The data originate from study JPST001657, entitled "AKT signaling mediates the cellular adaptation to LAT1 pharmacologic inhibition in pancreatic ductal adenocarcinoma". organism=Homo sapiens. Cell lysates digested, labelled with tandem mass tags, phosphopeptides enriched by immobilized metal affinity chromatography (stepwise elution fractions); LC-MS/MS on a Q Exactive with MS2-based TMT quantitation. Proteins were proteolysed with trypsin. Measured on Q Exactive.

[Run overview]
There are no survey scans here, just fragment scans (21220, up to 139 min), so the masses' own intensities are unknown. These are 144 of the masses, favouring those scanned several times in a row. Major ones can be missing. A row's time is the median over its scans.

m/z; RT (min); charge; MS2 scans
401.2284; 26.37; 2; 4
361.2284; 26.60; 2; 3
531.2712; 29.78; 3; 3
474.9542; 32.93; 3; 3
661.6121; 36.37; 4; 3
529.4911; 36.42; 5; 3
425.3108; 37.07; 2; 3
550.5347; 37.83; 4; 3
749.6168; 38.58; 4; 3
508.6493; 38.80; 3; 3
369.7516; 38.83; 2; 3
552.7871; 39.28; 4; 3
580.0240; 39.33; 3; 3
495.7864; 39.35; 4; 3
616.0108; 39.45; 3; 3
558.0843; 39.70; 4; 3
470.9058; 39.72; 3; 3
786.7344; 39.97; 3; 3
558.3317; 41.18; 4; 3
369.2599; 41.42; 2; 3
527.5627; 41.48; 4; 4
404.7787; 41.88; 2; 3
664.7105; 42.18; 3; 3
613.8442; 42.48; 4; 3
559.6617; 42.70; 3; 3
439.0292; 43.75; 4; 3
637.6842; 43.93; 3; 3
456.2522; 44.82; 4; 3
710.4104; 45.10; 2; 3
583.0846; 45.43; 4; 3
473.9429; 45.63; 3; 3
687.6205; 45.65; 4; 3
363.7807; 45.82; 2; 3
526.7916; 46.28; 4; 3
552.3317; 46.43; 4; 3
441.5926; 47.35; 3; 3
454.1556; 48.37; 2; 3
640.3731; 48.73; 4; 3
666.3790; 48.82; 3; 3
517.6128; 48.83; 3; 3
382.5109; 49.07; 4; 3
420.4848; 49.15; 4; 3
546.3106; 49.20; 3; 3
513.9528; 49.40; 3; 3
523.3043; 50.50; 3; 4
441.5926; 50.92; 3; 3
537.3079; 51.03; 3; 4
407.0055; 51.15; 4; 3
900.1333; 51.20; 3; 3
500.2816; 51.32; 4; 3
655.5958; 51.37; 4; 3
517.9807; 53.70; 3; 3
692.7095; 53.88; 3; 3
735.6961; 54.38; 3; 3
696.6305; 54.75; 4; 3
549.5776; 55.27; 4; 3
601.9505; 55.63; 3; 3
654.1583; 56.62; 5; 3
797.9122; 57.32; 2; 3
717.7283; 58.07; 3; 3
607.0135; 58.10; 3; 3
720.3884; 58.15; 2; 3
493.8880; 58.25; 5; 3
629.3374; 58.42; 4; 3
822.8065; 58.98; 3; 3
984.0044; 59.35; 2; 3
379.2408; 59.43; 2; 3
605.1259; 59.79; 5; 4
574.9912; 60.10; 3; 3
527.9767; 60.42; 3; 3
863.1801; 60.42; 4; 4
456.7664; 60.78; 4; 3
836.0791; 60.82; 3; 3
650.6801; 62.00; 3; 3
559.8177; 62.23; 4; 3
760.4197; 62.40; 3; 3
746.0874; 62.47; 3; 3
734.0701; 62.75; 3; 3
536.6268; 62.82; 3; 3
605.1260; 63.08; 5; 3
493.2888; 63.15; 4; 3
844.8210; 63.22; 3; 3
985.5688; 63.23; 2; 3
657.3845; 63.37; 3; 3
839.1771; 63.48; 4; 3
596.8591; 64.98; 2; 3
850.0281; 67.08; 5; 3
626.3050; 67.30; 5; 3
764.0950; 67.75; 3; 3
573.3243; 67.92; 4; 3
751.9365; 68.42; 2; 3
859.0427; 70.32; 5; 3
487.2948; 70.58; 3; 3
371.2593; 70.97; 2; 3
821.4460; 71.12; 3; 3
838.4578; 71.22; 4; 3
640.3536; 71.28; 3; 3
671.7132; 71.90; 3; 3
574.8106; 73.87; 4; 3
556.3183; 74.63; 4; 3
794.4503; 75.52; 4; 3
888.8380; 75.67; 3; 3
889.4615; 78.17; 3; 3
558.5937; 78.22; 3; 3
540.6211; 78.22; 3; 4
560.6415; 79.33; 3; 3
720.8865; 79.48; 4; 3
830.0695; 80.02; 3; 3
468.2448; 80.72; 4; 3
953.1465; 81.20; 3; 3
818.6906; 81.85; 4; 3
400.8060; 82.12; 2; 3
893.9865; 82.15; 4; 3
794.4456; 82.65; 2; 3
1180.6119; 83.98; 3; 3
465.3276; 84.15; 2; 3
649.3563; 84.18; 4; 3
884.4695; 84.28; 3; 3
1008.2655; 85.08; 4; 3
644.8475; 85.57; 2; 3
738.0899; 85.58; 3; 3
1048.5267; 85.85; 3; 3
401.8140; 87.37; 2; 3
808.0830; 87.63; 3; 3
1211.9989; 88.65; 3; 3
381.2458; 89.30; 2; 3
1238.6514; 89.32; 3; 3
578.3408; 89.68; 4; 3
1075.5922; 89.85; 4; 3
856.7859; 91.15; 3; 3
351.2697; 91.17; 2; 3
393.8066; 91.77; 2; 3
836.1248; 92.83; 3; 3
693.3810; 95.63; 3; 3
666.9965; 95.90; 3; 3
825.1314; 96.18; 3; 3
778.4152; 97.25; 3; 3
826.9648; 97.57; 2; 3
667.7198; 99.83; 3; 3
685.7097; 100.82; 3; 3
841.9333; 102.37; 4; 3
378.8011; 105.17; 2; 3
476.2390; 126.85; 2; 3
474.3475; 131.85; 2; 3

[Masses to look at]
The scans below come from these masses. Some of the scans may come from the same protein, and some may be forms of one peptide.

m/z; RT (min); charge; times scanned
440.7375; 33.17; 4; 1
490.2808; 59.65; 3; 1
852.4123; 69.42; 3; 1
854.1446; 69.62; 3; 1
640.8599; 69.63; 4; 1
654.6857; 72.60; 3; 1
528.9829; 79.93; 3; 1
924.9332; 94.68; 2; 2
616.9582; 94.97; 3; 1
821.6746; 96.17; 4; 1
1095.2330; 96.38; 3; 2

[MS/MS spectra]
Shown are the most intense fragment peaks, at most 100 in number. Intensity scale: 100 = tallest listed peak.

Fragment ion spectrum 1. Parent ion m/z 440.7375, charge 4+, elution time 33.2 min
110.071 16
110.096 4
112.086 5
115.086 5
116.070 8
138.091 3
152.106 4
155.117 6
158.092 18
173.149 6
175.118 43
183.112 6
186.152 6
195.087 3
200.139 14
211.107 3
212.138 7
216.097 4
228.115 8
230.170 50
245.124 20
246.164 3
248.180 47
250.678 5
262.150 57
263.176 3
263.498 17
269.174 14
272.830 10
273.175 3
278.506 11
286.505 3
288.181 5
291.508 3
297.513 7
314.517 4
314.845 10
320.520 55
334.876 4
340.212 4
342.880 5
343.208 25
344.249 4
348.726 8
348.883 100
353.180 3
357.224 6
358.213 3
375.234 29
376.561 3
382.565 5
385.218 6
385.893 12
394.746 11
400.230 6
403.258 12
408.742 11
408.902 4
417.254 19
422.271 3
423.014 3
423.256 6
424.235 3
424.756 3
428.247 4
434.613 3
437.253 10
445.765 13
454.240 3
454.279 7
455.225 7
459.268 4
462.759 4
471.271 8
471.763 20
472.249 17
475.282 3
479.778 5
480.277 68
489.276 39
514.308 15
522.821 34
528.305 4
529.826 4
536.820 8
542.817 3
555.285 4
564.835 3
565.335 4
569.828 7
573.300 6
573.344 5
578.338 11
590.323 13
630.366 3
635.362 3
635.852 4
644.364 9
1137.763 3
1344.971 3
Candidates:
* (+229.16)-RRPGHGS(+79.97)LTNISR (99%)
Peak identities: 110.071 immonium H, 112.086 immonium R-NH3, 158.092 y1-NH3, 175.118 y1, 195.087 int GH, 216.097 int TN, 230.170 cleaved tag, 245.124 y2-NH3, 262.150 y2, 263.176 b2-NH3(2+), 278.506 b5(3+), 297.513 b6(3+), 340.212 b4-NH3(2+), 348.726 b4(2+), 353.180 b7(3+), 357.224 y3-H2O, 375.234 y3, 408.742 b5-NH3(2+), 417.254 b5(2+), 437.253 b6-NH3(2+), 445.765 b6(2+), 471.271 y4-H2O, 472.249 y4-NH3, 480.277 b7-H3PO4(2+), 489.276 y4, 536.820 b8-H3PO4(2+), 573.300 y5-NH3, 590.323 y5, 644.364 b10-H3PO4(2+)

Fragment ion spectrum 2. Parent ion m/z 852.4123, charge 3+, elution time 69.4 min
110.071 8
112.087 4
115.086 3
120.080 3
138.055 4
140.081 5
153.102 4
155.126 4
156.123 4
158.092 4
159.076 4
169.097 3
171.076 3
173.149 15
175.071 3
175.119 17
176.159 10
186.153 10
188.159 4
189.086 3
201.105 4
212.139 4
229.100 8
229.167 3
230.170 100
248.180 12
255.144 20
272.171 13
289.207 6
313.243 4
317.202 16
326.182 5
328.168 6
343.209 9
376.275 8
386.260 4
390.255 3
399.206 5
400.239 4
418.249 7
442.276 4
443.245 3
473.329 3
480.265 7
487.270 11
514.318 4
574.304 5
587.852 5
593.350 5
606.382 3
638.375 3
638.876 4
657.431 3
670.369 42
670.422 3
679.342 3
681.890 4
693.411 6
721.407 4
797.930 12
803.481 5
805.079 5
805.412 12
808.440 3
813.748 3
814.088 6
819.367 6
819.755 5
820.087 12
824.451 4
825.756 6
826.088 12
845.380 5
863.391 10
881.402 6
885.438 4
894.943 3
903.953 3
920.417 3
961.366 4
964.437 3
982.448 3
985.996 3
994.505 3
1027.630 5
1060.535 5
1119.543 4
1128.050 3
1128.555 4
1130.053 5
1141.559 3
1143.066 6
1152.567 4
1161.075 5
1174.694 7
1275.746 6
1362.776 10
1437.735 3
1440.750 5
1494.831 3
Candidates:
* (+229.16)-STS(+79.97)SSSDTMSTFK(+229.16)PMVAPR (45%)
* (+229.16)-STSSSS(+79.97)DTMSTFK(+229.16)PMVAPR (35%)
* (+229.16)-STSS(+79.97)SSDTMSTFK(+229.16)PMVAPR (5%)
* (+229.16)-STSSSSDT(+79.97)MSTFK(+229.16)PMVAPR (5%)
Localization is not certain.
Peak identities (best match): 112.087 immonium R-NH3, 120.080 immonium F, 158.092 y1-NH3, 175.119 y1, 230.170 cleaved tag, 255.144 y2-NH3, 272.171 y2, 289.207 a1, 317.202 b1, 326.182 y3-NH3, 328.168 int PMV, 343.209 y3, 390.255 a2, 399.206 int PMVA, 400.239 b2-H2O, 418.249 b2, 442.276 y4, 487.270 b3-H3PO4, 514.318 y7(2+), 574.304 b4-H3PO4, 587.852 y8(2+), 606.382 int TFK(+229.16), 638.375 y9(2+), 670.369 y6, 681.890 y10(2+), 693.411 int STFK(+229.16), 797.930 y12(2+), 819.755 prec-H3PO4(3+), 820.087 prec-H3PO4(3+) M+1, 863.391 b7-H3PO4, 961.366 b7, 964.437 b8-H3PO4, 985.996 y16(2+), 1027.630 y7, 1174.694 y8, 1275.746 y9, 1362.776 y10

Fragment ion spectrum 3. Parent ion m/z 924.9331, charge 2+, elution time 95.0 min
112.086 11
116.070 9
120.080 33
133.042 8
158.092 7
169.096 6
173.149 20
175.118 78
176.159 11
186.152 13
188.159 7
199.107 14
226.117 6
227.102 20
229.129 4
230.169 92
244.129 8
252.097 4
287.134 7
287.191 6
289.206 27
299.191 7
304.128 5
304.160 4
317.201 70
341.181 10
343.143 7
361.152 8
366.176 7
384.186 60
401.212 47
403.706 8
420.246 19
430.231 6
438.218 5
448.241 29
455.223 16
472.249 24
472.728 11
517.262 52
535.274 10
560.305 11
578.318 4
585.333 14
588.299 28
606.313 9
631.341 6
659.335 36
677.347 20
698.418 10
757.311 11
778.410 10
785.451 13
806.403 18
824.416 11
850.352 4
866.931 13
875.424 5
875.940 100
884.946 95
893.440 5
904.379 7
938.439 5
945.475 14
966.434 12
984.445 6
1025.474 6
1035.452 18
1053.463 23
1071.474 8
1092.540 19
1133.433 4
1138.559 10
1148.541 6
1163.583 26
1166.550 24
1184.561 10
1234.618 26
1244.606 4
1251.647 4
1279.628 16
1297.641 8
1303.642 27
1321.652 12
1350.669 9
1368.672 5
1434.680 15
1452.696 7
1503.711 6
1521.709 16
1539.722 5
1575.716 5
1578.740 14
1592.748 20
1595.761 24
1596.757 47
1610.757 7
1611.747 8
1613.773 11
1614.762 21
Candidates:
* (+229.16)-SMS(+79.97)AAFC(+57.02)SLLAPER (99%)
Peak identities: 112.086 immonium R-NH3, 120.080 immonium F, 133.042 immonium C(cam), 158.092 y1-NH3, 169.096 int AP, 175.118 y1, 199.107 int PE-CO, 227.102 int PE, 230.169 cleaved tag, 287.134 y2-NH3, 289.206 a1, 304.160 y2, 317.201 b1, 343.143 int C(+57.02)SL-H2O, 361.152 int C(+57.02)SL, 384.186 y3-NH3, 401.212 y3, 420.246 a2, 430.231 b2-H2O, 448.241 b2, 455.223 y4-NH3, 472.249 y4, 517.262 b3-H3PO4, 585.333 y5, 588.299 b4-H3PO4, 659.335 b5-H3PO4, 698.418 y6, 757.311 b5, 785.451 y7, 806.403 b6-H3PO4, 875.940 prec-H3PO4(2+), 904.379 b6, 945.475 y8, 966.434 b7-H3PO4, 1053.463 b8-H3PO4, 1092.540 y9, 1133.433 b8-H2O, 1163.583 y10, 1166.550 b9-H3PO4, 1234.618 y11, 1279.628 b10-H3PO4, 1303.642 y12-H3PO4, 1350.669 b11-H3PO4, 1434.680 y13-H3PO4

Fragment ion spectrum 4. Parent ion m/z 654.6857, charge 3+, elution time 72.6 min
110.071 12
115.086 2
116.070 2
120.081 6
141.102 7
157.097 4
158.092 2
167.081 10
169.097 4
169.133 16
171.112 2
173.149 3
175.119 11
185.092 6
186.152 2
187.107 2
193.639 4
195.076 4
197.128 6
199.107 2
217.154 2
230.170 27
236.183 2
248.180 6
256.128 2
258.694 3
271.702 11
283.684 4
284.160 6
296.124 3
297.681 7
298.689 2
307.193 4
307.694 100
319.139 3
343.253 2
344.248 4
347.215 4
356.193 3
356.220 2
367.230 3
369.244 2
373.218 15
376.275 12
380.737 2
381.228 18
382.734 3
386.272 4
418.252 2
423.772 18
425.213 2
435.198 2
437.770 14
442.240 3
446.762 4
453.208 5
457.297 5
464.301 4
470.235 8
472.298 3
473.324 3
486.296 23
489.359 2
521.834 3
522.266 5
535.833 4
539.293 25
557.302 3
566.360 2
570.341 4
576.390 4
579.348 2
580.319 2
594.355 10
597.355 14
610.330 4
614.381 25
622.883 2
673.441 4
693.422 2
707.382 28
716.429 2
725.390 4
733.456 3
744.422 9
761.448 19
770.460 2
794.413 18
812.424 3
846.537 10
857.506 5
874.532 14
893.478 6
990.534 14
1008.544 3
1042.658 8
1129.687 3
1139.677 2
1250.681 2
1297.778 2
Candidates:
* (+229.16)-RIDFIPVSPAPS(+79.97)PTR (95%)
* (+229.16)-RIDFIPVS(+79.97)PAPSPTR (5%)
Localization is not certain.
Peak identities (best match): 120.081 immonium F, 141.102 int PA-CO, 157.097 int SP-CO, 158.092 y1-NH3, 167.081 int SP-H2O, 169.097 int PA, 169.133 int PV-CO, 171.112 int PT-CO, 175.119 y1, 185.092 int SP, 187.107 int VS, 193.639 b1(2+), 197.128 int PV, 199.107 int PT, 230.170 cleaved tag, 256.128 int SPA, 284.160 int PVS, 298.689 b3-H2O(2+), 307.694 b3(2+), 319.139 y5(2+), 356.193 y3-NH3, 373.218 y3, 381.228 b4(2+), 386.272 b1, 437.770 b5(2+), 442.240 y4-H3PO4, 486.296 b6(2+), 535.833 b7(2+), 539.293 y5-H3PO4, 570.341 b8-H2O(2+), 579.348 b8(2+), 597.355 b3-NH3, 610.330 y6-H3PO4, 614.381 b3, 707.382 y7-H3PO4, 733.456 a4, 744.422 b4-NH3, 761.448 b4, 794.413 y8-H3PO4, 846.537 a5, 857.506 b5-NH3, 874.532 b5, 893.478 y9-H3PO4, 990.534 y10-H3PO4, 1139.677 b8-H2O, 1250.681 y12-H3PO4

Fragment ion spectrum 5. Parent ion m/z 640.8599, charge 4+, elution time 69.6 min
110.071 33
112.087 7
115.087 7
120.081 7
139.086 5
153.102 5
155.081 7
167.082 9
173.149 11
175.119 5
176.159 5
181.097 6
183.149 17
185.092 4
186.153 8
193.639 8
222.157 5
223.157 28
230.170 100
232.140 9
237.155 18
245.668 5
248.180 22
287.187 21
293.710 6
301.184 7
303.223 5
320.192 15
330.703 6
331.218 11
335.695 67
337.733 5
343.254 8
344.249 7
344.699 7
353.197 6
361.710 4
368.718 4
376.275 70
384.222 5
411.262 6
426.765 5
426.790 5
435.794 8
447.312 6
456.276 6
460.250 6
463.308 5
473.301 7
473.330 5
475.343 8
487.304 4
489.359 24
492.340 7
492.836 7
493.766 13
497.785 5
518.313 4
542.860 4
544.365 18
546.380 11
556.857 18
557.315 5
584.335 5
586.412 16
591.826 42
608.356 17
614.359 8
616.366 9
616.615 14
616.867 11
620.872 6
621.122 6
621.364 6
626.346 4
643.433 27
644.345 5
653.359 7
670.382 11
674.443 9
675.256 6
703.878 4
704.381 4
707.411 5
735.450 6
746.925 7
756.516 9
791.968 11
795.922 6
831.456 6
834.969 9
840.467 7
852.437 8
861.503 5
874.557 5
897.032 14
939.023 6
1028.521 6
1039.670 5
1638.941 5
Candidates:
* (+229.16)-RSQS(+79.97)PINC(+57.02)IRPSVLGPLK(+229.16) (99%)
Peak identities: 112.087 immonium R-NH3, 193.639 b1(2+), 230.170 cleaved tag, 237.155 b2(2+), 293.710 y3(2+), 301.184 b3(2+), 335.695 b4-H3PO4(2+), 376.275 y1, 384.222 b5-H3PO4(2+), 456.276 b2-NH3, 473.301 b2, 489.359 y2, 497.785 b7-H3PO4(2+), 584.335 b3-NH3, 586.412 y3, 616.366 prec-H3PO4(4+), 616.615 prec-H3PO4(4+) M+1, 616.867 prec-H3PO4(4+) M+2, 643.433 y4, 670.382 b4-H3PO4, 756.516 y5, 791.968 y12(2+), 897.032 y14(2+), 939.023 b15-H3PO4(2+), 1039.670 y8

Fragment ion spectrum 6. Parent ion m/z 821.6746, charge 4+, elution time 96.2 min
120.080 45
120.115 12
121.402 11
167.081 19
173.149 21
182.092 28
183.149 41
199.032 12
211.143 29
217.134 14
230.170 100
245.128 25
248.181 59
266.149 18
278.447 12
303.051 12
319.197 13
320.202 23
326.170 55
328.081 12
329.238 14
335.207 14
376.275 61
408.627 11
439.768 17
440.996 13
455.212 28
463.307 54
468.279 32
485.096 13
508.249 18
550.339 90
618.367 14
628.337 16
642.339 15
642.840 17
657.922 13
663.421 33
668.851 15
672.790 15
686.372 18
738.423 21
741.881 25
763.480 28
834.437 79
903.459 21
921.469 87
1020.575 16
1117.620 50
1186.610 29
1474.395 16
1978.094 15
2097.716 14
Candidates:
* (+229.16)-VSTTTDSPVS(+79.97)PAQAASPFIPLDELSSK(+229.16) (85%)
Peak identities: 120.080 immonium F, 183.149 int IP-CO, 211.143 int IP, 217.134 int PF-CO, 230.170 cleaved tag, 245.128 int PF, 326.170 int PLD, 329.238 b1, 376.275 y1, 455.212 int PLDE, 463.307 y2, 550.339 y3, 618.367 b4, 663.421 y4, 834.437 b6, 903.459 b7-H2O, 921.469 b7, 1020.575 y7, 1117.620 y8, 1186.610 b10-H3PO4

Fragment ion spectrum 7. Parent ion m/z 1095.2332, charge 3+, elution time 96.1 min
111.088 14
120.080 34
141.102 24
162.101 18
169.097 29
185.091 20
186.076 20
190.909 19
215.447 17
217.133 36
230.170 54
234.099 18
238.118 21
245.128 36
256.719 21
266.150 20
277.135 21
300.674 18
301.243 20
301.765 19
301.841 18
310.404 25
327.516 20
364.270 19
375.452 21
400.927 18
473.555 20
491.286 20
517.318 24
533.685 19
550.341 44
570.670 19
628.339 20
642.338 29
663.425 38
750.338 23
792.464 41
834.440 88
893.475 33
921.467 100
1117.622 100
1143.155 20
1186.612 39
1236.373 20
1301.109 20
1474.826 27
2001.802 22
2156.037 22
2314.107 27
The same neutral mass as scan 6, in a different charge state and at about the same time. Recurring here: that scan's b6, b7, y3, y4 and y8.
Candidates:
* (+229.16)-VSTTTDSPVS(+79.97)PAQAASPFIPLDELSSK(+229.16) (85%)
Peak identities: 120.080 immonium F, 230.170 cleaved tag, 301.243 a1, 517.318 b3, 550.341 y3, 663.425 y4, 792.464 y5, 834.440 b6, 893.475 a7, 921.467 b7, 1117.622 y8, 1186.612 b10-H3PO4, 1474.826 y11

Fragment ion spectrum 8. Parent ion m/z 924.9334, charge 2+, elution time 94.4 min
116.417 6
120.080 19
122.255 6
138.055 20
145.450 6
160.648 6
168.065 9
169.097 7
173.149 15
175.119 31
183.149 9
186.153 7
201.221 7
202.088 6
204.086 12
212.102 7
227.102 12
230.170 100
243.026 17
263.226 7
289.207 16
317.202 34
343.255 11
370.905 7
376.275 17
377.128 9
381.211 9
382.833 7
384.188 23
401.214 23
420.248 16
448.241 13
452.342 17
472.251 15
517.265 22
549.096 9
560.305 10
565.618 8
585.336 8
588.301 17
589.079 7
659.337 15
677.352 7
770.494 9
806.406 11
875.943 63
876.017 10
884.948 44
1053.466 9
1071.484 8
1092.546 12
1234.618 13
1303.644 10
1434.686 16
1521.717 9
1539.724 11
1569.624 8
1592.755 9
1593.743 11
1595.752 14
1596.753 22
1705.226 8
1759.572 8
Same precursor as scan 3. Shared peaks include that scan's b1, b2, y1, y3, y4, y5, y9 and y11.
Candidates:
* (+229.16)-SMS(+79.97)AAFC(+57.02)SLLAPER (99%)
Peak identities: 120.080 immonium F, 169.097 int AP, 175.119 y1, 227.102 int PE, 230.170 cleaved tag, 289.207 a1, 317.202 b1, 384.188 y3-NH3, 401.214 y3, 420.248 a2, 448.241 b2, 472.251 y4, 517.265 b3-H3PO4, 585.336 y5, 588.301 b4-H3PO4, 659.337 b5-H3PO4, 806.406 b6-H3PO4, 875.943 prec-H3PO4(2+), 1053.466 b8-H3PO4, 1092.546 y9, 1234.618 y11, 1303.644 y12-H3PO4, 1434.686 y13-H3PO4

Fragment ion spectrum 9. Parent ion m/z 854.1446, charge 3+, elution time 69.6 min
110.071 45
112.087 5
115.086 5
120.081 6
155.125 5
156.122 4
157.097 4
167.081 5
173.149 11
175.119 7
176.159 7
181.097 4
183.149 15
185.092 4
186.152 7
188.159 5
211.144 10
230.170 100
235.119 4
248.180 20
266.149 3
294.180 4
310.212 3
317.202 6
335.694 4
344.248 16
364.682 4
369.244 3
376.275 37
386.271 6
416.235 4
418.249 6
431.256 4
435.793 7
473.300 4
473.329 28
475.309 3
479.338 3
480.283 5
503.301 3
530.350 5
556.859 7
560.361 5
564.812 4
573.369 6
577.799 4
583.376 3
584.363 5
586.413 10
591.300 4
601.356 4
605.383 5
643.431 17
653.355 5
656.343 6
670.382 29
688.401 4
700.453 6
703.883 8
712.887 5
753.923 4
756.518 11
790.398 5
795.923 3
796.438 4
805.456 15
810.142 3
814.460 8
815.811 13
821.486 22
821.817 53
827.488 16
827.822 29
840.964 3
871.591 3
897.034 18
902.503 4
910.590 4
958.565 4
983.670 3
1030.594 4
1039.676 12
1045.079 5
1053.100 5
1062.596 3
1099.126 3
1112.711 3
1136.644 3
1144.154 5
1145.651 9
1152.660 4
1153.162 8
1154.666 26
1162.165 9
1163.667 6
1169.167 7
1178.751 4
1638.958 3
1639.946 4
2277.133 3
Same neutral mass as scan 5, at another charge and at about the same time. Shared peaks include scan 5's b2, y1, y3, y4, y5, y8 and y14(2+).
Candidates:
* (+229.16)-RSQS(+79.97)PINC(+57.02)IRPSVLGPLK(+229.16) (98%)
Peak identities: 112.087 immonium R-NH3, 230.170 cleaved tag, 335.694 b4-H3PO4(2+), 376.275 y1, 386.271 b1, 473.300 b2, 573.369 a3, 577.799 b8-H3PO4(2+), 586.413 y3, 601.356 b3, 643.431 y4, 670.382 b4-H3PO4, 756.518 y5, 821.486 prec-H3PO4(3+), 821.817 prec-H3PO4(3+) M+1, 897.034 y14(2+), 1039.676 y8, 1178.751 y9-NH3

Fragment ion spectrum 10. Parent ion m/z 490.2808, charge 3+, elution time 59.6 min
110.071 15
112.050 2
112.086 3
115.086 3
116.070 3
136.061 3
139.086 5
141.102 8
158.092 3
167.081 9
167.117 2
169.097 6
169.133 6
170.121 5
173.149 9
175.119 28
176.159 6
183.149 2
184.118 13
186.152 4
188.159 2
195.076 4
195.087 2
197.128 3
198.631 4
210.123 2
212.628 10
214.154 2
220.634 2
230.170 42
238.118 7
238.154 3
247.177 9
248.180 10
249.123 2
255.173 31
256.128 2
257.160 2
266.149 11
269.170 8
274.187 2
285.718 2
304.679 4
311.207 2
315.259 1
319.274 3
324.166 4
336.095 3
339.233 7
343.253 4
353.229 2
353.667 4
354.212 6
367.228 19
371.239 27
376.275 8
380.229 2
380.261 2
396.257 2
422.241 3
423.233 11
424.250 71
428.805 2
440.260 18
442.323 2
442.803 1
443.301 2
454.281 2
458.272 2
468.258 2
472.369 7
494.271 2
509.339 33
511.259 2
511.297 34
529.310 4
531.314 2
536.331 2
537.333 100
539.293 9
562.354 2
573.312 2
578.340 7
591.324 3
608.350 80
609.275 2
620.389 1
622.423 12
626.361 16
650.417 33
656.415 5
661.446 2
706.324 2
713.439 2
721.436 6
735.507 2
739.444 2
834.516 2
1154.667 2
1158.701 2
Candidates:
* (+229.16)-HGLLLPAS(+79.97)PVR (99%)
Peak identities: 110.071 immonium H, 112.086 immonium R-NH3, 141.102 int PA-CO, 158.092 y1-NH3, 169.097 int PA, 169.133 int PV-CO, 175.119 y1, 184.118 b1(2+), 197.128 int PV, 212.628 b2(2+), 220.634 y4-H3PO4(2+), 230.170 cleaved tag, 257.160 y2-NH3, 269.170 b3(2+), 274.187 y2, 304.679 y6-H3PO4(2+), 336.095 int PAS(+79.97), 339.233 a1, 353.229 y3-H2O, 353.667 y6(2+), 354.212 y3-NH3, 367.228 b1, 371.239 y3, 396.257 a2, 424.250 b2, 440.260 y4-H3PO4, 509.339 a3, 511.297 y5-H3PO4, 537.333 b3, 608.350 y6-H3PO4, 609.275 y5, 622.423 a4, 650.417 b4, 706.324 y6, 721.436 y7-H3PO4, 834.516 y8-H3PO4

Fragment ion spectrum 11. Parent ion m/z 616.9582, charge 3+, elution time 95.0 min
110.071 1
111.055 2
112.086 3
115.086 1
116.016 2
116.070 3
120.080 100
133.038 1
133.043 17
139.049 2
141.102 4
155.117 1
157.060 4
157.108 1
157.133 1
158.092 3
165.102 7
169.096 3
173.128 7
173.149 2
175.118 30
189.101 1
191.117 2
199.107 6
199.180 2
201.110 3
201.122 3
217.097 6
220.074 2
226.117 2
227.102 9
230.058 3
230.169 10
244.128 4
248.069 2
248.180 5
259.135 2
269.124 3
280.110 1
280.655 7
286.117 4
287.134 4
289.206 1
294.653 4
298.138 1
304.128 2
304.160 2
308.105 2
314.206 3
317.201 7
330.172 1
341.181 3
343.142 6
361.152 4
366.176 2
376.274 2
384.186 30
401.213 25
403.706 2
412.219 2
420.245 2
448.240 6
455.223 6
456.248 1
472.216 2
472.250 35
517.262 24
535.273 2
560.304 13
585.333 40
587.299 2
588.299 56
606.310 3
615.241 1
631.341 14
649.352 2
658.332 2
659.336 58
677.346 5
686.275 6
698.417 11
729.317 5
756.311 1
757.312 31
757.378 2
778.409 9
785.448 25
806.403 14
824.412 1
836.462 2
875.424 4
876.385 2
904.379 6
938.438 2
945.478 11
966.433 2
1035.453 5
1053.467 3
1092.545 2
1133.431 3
The same neutral mass as scan 8, at another charge. The peaks in common include scan 8's b1, b2, y1, y3, y4, y5 and y9.
Candidates:
* (+229.16)-SMS(+79.97)AAFC(+57.02)SLLAPER (99%)
Peak identities: 112.086 immonium R-NH3, 120.080 immonium F, 133.043 immonium C(cam), 141.102 int AP-CO, 157.108 y1-H2O, 158.092 y1-NH3, 169.096 int AP, 173.128 int SL-CO, 175.118 y1, 199.107 int PE-CO, 201.110 y3(2+), 201.122 int SL, 220.074 int C(+57.02)S-CO, 227.102 int PE, 230.058 int C(+57.02)S-H2O, 230.169 cleaved tag, 248.069 int C(+57.02)S, 280.110 int FC(+57.02)-CO, 287.134 y2-NH3, 289.206 a1, 298.138 int APE, 304.160 y2, 308.105 int FC(+57.02), 314.206 int SLL, 317.201 b1, 343.142 int C(+57.02)SL-H2O, 361.152 int C(+57.02)SL, 384.186 y3-NH3, 401.213 y3, 420.245 a2, 448.240 b2, 455.223 y4-NH3, 472.250 y4, 517.262 b3-H3PO4, 585.333 y5, 588.299 b4-H3PO4, 615.241 b3, 659.336 b5-H3PO4, 686.275 b4, 698.417 y6, 729.317 a5, 757.312 b5, 785.448 y7, 806.403 b6-H3PO4, 876.385 a6, 904.379 b6, 945.478 y8, 966.433 b7-H3PO4, 1053.467 b8-H3PO4, 1092.545 y9, 1133.431 b8-H2O

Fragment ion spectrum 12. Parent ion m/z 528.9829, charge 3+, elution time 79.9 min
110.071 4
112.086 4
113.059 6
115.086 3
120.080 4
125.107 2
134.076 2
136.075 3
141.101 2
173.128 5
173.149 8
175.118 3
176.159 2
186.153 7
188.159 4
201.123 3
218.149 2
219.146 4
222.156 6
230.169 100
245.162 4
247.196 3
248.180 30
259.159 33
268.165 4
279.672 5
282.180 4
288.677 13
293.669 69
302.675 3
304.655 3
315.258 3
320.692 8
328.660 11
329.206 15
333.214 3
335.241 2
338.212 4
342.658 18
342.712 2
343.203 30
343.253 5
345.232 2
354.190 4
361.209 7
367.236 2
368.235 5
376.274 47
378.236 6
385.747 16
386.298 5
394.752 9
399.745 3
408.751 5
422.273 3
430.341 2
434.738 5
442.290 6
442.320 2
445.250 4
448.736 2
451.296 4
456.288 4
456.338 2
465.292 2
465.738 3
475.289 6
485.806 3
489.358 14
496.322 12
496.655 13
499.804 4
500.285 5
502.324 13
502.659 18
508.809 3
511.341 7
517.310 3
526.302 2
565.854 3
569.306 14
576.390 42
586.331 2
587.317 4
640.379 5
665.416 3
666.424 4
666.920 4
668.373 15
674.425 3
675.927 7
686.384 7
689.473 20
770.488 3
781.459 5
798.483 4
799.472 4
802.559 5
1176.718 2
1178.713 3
Candidates:
* (+229.16)-MRS(+79.97)VLISLK(+229.16) (99%)
Peak identities: 112.086 immonium R-NH3, 230.169 cleaved tag, 259.159 b2(2+), 293.669 b3-H3PO4(2+), 333.214 a1, 342.658 b3(2+), 343.203 b4-H3PO4(2+), 361.209 b1, 376.274 y1, 399.745 b5-H3PO4(2+), 448.736 b5(2+), 456.288 b6-H3PO4(2+), 489.358 y2, 496.322 prec-H3PO4(3+), 496.655 prec-H3PO4(3+) M+1, 499.804 b7-H3PO4(2+), 500.285 b2-NH3, 517.310 b2, 526.302 y7-NH3(2+), 576.390 y3, 586.331 b3-H3PO4, 689.473 y4, 798.483 b5-H3PO4, 802.559 y5

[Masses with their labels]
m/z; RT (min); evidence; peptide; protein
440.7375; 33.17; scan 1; (+229.16)-RRPGHGS(+79.97)LTNISR; SRGAP1
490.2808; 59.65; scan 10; (+229.16)-HGLLLPAS(+79.97)PVR; PABIR1
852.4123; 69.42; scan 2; (+229.16)-STS(+79.97)SSSDTMSTFK(+229.16)PMVAPR (site uncertain); SRGAP1
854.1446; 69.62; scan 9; (+229.16)-RSQS(+79.97)PINC(+57.02)IRPSVLGPLK(+229.16); PABIR1
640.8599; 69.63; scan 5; (+229.16)-RSQS(+79.97)PINC(+57.02)IRPSVLGPLK(+229.16); PABIR1
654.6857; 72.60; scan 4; (+229.16)-RIDFIPVSPAPS(+79.97)PTR (site uncertain); PABIR1
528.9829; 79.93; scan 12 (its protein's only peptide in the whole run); (+229.16)-MRS(+79.97)VLISLK(+229.16); CLTA (rests on one peptide)
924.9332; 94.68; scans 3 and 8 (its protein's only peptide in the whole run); (+229.16)-SMS(+79.97)AAFC(+57.02)SLLAPER; RIN1 (rests on one peptide)
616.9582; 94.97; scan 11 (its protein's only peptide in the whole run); (+229.16)-SMS(+79.97)AAFC(+57.02)SLLAPER; RIN1 (rests on one peptide)
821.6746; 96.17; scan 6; (+229.16)-VSTTTDSPVS(+79.97)PAQAASPFIPLDELSSK(+229.16); PABIR1
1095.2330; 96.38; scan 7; (+229.16)-VSTTTDSPVS(+79.97)PAQAASPFIPLDELSSK(+229.16); PABIR1

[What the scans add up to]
- Scans 1 and 2: 2 peptides of SLIT-ROBO Rho GTPase-activating protein 1 (SRGAP1, Q7Z6B7). These scans cover residues 911-923 and 1027-1045 of its 1085 residues.
- Scans 4, 5, 6, 7, 9 and 10: 4 peptides of PPP2R1A-PPP2R2A-interacting phosphatase regulator 1 (PABIR1, Q96E09). These scans cover residues 69-79, 136-150, 186-203 and 261-287 of its 287 residues.